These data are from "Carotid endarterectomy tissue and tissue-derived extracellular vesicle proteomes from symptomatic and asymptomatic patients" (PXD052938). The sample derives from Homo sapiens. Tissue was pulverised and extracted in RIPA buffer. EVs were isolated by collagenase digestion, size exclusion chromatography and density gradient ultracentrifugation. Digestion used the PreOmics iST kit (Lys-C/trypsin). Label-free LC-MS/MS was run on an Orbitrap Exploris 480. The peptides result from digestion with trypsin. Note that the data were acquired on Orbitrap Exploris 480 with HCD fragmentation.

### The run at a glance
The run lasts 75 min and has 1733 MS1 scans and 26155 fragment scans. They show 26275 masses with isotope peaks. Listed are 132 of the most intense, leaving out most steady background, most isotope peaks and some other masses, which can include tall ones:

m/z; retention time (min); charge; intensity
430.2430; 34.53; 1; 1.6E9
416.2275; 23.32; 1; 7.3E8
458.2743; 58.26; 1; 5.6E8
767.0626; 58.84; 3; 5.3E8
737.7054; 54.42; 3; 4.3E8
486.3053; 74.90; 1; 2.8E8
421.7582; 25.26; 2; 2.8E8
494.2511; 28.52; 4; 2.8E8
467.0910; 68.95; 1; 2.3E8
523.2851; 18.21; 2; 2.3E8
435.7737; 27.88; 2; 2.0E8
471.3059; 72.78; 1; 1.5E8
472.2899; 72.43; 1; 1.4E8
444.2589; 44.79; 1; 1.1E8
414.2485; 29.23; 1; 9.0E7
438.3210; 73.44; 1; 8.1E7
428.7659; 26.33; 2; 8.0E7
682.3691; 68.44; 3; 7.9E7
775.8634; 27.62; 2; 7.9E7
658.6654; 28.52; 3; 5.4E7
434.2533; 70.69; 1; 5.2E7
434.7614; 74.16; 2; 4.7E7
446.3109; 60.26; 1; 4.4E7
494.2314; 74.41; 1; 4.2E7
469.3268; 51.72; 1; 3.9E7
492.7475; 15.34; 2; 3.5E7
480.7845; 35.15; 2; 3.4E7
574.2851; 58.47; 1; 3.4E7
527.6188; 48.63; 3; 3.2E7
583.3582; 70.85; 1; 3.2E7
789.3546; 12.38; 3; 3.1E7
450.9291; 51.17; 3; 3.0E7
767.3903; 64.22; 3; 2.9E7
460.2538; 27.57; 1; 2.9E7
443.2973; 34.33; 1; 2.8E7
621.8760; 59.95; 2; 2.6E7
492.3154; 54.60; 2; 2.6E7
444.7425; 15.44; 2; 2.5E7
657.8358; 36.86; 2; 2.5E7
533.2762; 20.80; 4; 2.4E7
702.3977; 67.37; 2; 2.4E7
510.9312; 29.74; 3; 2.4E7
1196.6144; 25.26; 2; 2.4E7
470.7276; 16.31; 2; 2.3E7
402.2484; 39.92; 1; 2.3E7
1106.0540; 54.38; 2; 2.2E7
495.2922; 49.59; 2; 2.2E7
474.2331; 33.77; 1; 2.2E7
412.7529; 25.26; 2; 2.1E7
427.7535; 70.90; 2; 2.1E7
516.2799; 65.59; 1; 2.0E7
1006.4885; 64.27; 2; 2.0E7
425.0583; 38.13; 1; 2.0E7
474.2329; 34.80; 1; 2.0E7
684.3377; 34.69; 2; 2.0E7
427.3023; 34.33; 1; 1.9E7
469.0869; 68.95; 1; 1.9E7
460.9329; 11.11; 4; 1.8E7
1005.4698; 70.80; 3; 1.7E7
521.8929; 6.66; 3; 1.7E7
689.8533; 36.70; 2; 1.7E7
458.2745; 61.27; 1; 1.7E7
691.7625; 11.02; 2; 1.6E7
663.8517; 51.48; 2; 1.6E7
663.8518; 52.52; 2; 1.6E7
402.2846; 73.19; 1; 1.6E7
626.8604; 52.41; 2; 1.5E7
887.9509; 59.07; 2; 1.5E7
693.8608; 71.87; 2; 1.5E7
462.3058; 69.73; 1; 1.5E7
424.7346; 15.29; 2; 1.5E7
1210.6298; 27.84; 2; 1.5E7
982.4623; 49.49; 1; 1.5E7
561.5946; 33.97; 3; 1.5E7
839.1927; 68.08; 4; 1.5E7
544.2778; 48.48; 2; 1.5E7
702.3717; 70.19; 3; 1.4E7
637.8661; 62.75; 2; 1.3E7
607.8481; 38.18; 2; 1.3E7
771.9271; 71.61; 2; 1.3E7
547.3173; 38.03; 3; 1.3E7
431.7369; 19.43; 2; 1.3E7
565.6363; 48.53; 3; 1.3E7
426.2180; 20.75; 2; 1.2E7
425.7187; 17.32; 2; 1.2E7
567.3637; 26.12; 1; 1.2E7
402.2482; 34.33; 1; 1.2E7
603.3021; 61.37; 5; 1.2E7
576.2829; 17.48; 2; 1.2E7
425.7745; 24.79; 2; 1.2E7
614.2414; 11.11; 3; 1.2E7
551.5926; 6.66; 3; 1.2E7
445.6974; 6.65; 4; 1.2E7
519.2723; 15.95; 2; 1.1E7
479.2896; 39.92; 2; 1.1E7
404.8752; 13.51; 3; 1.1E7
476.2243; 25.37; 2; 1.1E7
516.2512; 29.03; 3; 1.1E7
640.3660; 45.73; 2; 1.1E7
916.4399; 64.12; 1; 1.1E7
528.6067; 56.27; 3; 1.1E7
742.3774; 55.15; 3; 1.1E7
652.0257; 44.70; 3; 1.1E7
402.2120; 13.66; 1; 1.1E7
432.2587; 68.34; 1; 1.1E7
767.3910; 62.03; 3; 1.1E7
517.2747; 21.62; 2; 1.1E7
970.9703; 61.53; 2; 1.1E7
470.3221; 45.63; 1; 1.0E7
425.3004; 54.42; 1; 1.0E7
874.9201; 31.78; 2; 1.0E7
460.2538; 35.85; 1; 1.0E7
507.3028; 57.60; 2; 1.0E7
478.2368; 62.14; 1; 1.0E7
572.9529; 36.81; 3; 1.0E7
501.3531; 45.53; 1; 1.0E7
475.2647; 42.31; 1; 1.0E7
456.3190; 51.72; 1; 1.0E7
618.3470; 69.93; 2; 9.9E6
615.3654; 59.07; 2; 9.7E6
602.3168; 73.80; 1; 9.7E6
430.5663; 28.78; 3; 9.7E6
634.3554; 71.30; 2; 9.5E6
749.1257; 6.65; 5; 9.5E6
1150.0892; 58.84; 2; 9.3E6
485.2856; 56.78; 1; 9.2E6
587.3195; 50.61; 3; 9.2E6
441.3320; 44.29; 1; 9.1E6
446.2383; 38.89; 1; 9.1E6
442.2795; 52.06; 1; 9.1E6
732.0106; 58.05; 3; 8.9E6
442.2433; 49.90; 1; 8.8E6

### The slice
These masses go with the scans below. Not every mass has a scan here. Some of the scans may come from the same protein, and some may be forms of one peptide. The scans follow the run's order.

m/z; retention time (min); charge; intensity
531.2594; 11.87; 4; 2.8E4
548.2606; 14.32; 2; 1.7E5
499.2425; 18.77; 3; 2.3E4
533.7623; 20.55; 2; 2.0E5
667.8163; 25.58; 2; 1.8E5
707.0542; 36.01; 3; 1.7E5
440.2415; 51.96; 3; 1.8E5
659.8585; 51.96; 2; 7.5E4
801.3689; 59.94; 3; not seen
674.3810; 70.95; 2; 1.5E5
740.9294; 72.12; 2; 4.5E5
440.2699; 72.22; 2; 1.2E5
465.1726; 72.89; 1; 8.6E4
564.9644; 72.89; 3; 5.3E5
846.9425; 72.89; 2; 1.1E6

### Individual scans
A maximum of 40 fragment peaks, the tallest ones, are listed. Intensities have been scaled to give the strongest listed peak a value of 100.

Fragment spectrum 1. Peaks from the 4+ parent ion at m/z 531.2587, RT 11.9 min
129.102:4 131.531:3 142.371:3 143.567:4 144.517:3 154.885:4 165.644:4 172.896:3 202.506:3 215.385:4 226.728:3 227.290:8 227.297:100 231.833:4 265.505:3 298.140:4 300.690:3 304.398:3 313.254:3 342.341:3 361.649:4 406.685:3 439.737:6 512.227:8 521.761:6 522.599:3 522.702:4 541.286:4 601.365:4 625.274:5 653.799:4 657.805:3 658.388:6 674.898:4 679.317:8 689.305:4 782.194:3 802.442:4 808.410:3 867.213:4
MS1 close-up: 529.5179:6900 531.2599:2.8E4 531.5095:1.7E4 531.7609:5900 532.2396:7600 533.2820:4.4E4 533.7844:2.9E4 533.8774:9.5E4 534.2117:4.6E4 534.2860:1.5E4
Leading candidate: KHPGGGESDASPEAGSGGGGVALK
How sure: fairly confident
Ion assignments: {"129.102": "y_1-H2O", "512.227": "b_11 2+", "541.286": "y_13-H2O 2+", "601.365": "y_7", "625.274": "b_13 2+", "658.388": "y_8", "689.305": "b_15 2+", "802.442": "y_10"}

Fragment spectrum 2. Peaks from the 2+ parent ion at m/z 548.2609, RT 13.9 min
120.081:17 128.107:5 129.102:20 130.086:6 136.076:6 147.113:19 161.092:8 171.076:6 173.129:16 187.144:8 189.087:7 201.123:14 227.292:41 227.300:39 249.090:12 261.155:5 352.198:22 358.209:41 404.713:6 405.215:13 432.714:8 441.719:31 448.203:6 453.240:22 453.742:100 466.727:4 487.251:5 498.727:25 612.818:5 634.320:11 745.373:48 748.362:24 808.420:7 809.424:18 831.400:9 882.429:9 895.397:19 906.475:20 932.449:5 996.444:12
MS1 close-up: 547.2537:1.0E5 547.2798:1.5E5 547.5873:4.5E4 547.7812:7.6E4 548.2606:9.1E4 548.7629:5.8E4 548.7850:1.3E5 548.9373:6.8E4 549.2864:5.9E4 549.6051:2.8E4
Leading candidate: VTM(ox)NFEPNK
How sure: confident
Ion assignments: {"120.081": "imm. F", "129.102": "y_1-H2O", "130.086": "y_1-NH3", "147.113": "y_1", "173.129": "a_2", "201.123": "b_2", "261.155": "y_2", "358.209": "y_3", "448.203": "y_7 2+", "466.727": "y_8-CH4SO 2+", "487.251": "y_4", "498.727": "y_8 2+", "634.320": "y_5", "748.362": "y_6", "831.400": "y_7-CH4SO", "895.397": "y_7", "932.449": "y_8-CH4SO", "996.444": "y_8"}

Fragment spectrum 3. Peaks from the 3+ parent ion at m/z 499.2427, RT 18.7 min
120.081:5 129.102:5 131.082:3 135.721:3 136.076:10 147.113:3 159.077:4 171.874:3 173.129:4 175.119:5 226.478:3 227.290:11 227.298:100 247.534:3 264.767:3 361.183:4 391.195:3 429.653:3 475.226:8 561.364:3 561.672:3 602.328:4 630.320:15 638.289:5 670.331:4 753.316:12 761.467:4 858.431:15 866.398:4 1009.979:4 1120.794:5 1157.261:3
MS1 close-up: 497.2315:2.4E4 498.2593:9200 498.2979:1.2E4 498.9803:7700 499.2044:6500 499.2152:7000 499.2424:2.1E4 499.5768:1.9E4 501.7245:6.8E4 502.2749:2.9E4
Leading candidate: SADRTVIDYNGER
How sure: confident
Ion assignments: {"131.082": "a_2", "136.076": "imm. Y", "159.077": "b_2", "175.119": "y_1", "361.183": "y_3", "475.226": "y_4", "602.328": "a_6", "630.320": "b_6", "638.289": "y_5", "753.316": "y_6", "858.431": "b_8", "866.398": "y_7"}

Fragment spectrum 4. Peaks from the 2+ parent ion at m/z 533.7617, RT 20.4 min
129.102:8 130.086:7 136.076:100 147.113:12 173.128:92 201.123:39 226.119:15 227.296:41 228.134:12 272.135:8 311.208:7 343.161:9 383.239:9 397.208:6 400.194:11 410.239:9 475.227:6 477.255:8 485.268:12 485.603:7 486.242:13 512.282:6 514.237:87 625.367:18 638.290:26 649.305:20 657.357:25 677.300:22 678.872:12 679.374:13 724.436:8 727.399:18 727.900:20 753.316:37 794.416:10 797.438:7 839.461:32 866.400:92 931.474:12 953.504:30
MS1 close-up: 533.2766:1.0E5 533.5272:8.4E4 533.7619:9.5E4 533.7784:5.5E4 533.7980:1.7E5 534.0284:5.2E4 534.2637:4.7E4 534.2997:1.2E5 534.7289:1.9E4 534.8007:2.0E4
Against scan 3, this peptide measures about 429.20 Da lighter. The peaks in common include scan 3's y_4, y_5, y_6 and y_7. Moved by the same mass: that scan's b_6 to 201.123 (b_2 here).
Leading candidate: TVIDYNGER
How sure: confident
Ion assignments: {"136.076": "imm. Y", "173.128": "a_2", "201.123": "b_2", "475.227": "y_4", "638.290": "y_5", "753.316": "y_6", "866.400": "y_7"}
Looks chimeric with: RDQNYPGAIAIHHPNVAEK/4 at m/z 533.28, with y_1 147.113, b_2 272.135, b_3 400.194, b_4 514.237, y_6 657.357, b_5 677.300, y_7 794.416, y_8 931.474

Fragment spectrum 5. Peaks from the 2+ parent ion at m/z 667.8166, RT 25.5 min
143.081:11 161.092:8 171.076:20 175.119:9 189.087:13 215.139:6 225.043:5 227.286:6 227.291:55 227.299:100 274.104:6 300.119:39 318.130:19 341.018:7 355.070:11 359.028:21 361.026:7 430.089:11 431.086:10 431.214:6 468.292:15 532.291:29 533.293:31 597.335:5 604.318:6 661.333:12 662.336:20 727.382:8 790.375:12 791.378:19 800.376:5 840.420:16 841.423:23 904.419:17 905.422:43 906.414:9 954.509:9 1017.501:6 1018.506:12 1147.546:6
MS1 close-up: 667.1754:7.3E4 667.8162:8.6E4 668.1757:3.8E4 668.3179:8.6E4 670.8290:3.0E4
Leading candidate: STELNEEPLM(ox)R
How sure: confident
Ion assignments: {"161.092": "a_2", "171.076": "b_2-H2O", "175.119": "y_1", "189.087": "b_2", "300.119": "b_3-H2O", "318.130": "b_3", "431.214": "b_4", "468.292": "y_4-CH4SO", "532.291": "y_4", "597.335": "y_5-CH4SO", "661.333": "y_5", "790.375": "y_6", "840.420": "y_7-CH4SO", "904.419": "y_7", "1017.501": "y_8"}

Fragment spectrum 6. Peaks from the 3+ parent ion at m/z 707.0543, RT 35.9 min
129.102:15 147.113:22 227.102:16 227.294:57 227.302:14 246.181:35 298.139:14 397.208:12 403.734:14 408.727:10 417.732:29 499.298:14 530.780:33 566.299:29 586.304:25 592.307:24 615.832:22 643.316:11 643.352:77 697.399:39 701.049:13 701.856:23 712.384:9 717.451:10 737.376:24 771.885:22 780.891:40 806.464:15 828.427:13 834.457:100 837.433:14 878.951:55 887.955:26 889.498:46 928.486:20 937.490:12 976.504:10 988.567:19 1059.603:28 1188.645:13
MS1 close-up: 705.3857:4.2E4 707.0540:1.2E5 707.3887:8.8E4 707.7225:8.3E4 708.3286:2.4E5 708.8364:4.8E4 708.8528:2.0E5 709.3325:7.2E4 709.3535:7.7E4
Leading candidate: GRVSVPTHPEAVGDASLTVVK
How sure: confident
Ion assignments: {"129.102": "y_1-H2O", "147.113": "y_1", "227.102": "PE internal", "246.181": "y_2", "298.139": "PEA internal", "397.208": "PEAV internal", "408.727": "b_8-H2O 2+", "417.732": "b_8 2+", "499.298": "b_5", "530.780": "b_10 2+", "566.299": "b_11 2+", "615.832": "b_12 2+", "643.352": "y_13 2+", "697.399": "b_7", "701.049": "precursor-H2O 3+", "701.856": "b_14 2+", "717.451": "y_7", "737.376": "b_15 2+", "771.885": "b_16-H2O 2+", "780.891": "b_16 2+", "806.464": "a_8", "828.427": "b_17-H2O 2+", "834.457": "b_8", "837.433": "b_17 2+", "878.951": "b_18-H2O 2+", "887.955": "b_18 2+", "889.498": "y_9", "928.486": "b_19-H2O 2+", "937.490": "b_19 2+", "988.567": "y_10", "1059.603": "y_11", "1188.645": "y_12"}

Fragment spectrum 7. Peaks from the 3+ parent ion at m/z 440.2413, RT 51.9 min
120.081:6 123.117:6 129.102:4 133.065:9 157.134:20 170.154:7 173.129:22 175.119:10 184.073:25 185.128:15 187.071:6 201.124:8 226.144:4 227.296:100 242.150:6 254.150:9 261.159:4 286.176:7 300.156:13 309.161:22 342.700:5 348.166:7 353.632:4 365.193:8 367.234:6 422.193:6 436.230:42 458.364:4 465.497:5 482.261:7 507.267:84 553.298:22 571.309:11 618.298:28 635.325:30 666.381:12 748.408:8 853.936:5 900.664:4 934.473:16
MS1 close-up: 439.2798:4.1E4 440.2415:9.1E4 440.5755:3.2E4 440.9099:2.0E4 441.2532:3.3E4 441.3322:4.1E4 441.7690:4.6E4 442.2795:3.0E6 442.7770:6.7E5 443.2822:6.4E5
Leading candidate: LATVGELQAAW(kyn)R
How sure: fairly confident
Ion assignments: {"157.134": "a_2", "173.129": "TV-CO internal", "175.119": "y_1", "185.128": "b_2", "187.071": "GE internal", "201.124": "TV internal", "242.150": "LQ internal", "286.176": "b_3", "300.156": "GEL internal", "348.166": "y_2-NH3", "365.193": "y_2", "367.234": "b_4-H2O", "436.230": "y_3", "507.267": "y_4", "553.298": "b_6-H2O", "571.309": "b_6", "618.298": "y_5-NH3", "635.325": "y_5", "666.381": "b_7-H2O", "748.408": "y_6", "934.473": "y_8"}

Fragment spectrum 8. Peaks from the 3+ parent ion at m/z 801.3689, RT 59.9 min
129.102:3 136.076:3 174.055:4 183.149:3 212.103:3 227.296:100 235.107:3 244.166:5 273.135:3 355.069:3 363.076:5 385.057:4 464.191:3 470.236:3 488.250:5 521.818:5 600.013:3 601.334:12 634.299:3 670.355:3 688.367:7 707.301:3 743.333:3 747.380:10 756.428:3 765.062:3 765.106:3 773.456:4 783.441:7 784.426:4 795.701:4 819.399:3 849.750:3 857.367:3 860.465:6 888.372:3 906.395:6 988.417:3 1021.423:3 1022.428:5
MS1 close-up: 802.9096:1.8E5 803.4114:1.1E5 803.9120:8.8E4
Leading candidate: HYYIGIIETTW(kyn)DYASDHGEK
How sure: tentative
Ion assignments: {"129.102": "y_1-H2O", "136.076": "imm. Y", "273.135": "a_2", "464.191": "b_3", "470.236": "y_4", "634.299": "b_5", "707.301": "y_12 2+", "743.333": "y_7", "747.380": "b_6", "795.701": "precursor-NH3 3+", "860.465": "b_7", "906.395": "y_8", "1021.423": "y_9"}

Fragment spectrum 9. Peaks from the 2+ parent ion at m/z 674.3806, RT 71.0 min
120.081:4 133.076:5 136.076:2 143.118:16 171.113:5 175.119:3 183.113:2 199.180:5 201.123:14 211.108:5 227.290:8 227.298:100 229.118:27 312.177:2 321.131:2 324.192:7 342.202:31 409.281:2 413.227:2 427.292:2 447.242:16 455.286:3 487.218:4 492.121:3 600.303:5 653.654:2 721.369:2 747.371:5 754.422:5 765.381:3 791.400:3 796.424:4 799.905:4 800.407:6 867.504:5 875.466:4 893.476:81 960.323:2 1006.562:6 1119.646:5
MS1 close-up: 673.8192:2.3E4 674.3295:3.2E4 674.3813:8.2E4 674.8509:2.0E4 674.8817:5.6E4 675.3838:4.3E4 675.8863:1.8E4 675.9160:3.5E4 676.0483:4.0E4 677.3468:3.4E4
Leading candidate: EVLIPPYELFK
How sure: fairly confident
Ion assignments: {"120.081": "imm. F", "136.076": "imm. Y", "201.123": "a_2", "211.108": "b_2-H2O", "229.118": "b_2", "324.192": "b_3-H2O", "342.202": "b_3", "427.292": "a_4", "447.242": "y_7 2+", "455.286": "b_4", "487.218": "PPYE internal", "600.303": "PPYEL internal", "747.371": "PPYELF internal", "796.424": "y_6", "875.466": "y_7-H2O", "893.476": "y_7", "1006.562": "y_8", "1119.646": "y_9"}

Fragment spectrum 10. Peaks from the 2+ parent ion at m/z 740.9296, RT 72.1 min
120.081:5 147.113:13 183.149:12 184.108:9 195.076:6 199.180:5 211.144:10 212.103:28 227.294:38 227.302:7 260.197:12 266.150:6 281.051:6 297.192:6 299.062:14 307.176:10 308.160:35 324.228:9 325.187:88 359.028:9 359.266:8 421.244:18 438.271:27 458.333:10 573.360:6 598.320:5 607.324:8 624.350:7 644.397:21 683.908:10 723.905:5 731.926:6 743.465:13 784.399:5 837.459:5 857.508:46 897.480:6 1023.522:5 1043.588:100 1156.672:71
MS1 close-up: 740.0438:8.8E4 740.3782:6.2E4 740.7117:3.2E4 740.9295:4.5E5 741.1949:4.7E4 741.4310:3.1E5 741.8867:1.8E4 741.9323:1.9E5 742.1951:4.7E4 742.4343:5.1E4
Leading candidate: NPILWNVADVVIK
How sure: confident
Ion assignments: {"147.113": "y_1", "183.149": "PI-CO internal", "184.108": "a_2", "195.076": "b_2-NH3", "211.144": "PI internal", "212.103": "b_2", "260.197": "y_2", "297.192": "a_3", "307.176": "b_3-H2O", "308.160": "b_3-NH3", "324.228": "PIL internal", "325.187": "b_3", "359.266": "y_3", "421.244": "b_4-NH3", "438.271": "b_4", "458.333": "y_4", "573.360": "y_5", "607.324": "b_5-NH3", "624.350": "b_5", "644.397": "y_6", "683.908": "y_12 2+", "731.926": "precursor-H2O 2+", "743.465": "y_7", "837.459": "b_7", "857.508": "y_8", "1023.522": "b_9", "1043.588": "y_9", "1156.672": "y_10"}

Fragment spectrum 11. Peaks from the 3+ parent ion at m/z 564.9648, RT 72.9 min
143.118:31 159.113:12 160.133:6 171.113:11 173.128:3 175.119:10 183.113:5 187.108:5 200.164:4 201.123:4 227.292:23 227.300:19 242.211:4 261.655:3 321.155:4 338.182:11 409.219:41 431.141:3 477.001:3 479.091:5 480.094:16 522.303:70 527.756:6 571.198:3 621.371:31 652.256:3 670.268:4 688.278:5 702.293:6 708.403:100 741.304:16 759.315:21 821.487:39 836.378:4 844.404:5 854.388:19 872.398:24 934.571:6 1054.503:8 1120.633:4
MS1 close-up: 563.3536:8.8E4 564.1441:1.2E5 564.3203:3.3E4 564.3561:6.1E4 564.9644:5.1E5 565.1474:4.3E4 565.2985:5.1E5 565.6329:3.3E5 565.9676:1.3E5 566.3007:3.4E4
Leading candidate: GLGTDEDAIISVLAYR
How sure: confident
Ion assignments: {"143.118": "a_2", "159.113": "SV-CO internal", "171.113": "b_2", "173.128": "IS-CO internal", "175.119": "y_1", "183.113": "IS-H2O internal", "187.108": "SV internal", "201.123": "IS internal", "261.655": "y_4 2+", "321.155": "y_2-NH3", "338.182": "y_2", "409.219": "y_3", "431.141": "DEDA internal", "522.303": "y_4", "621.371": "y_5", "670.268": "b_7-H2O", "688.278": "b_7", "708.403": "y_6", "741.304": "b_8-H2O", "759.315": "b_8", "821.487": "y_7", "844.404": "a_9", "854.388": "b_9-H2O", "872.398": "b_9", "934.571": "y_8", "1054.503": "b_11-H2O", "1120.633": "y_10"}

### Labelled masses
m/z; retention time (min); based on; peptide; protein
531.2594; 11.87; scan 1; KHPGGGESDASPEAGSGGGGVALK; SLC7A8
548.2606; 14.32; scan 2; VTM(ox)NFEPNK; ITGA1
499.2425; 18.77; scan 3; SADRTVIDYNGER; P4HB
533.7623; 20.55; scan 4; TVIDYNGER; P4HB
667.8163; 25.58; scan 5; STELNEEPLM(ox)R; COL6A3
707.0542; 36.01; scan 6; GRVSVPTHPEAVGDASLTVVK; VCAN
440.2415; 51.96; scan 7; LATVGELQAAW(kyn)R; VCAN
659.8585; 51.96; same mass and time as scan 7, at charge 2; LATVGELQAAW(kyn)R; VCAN
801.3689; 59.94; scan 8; HYYIGIIETTW(kyn)DYASDHGEK (only a guess); CP, if the peptide is right
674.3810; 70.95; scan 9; EVLIPPYELFK; ART4
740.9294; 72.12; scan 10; NPILWNVADVVIK; RPN2
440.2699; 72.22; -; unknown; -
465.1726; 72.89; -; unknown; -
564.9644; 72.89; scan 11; GLGTDEDAIISVLAYR; ANXA4
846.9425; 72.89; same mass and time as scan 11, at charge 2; GLGTDEDAIISVLAYR; ANXA4

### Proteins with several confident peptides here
- Scans 3 and 4: 2 peptides of Protein disulfide-isomerase (P4HB, P07237). These scans cover residues 449-461 of its 508 residues.
- Scans 6 and 7: 2 peptides of Versican core protein (VCAN, P13611). These scans cover residues 99-119 and 277-288 of its 3396 residues.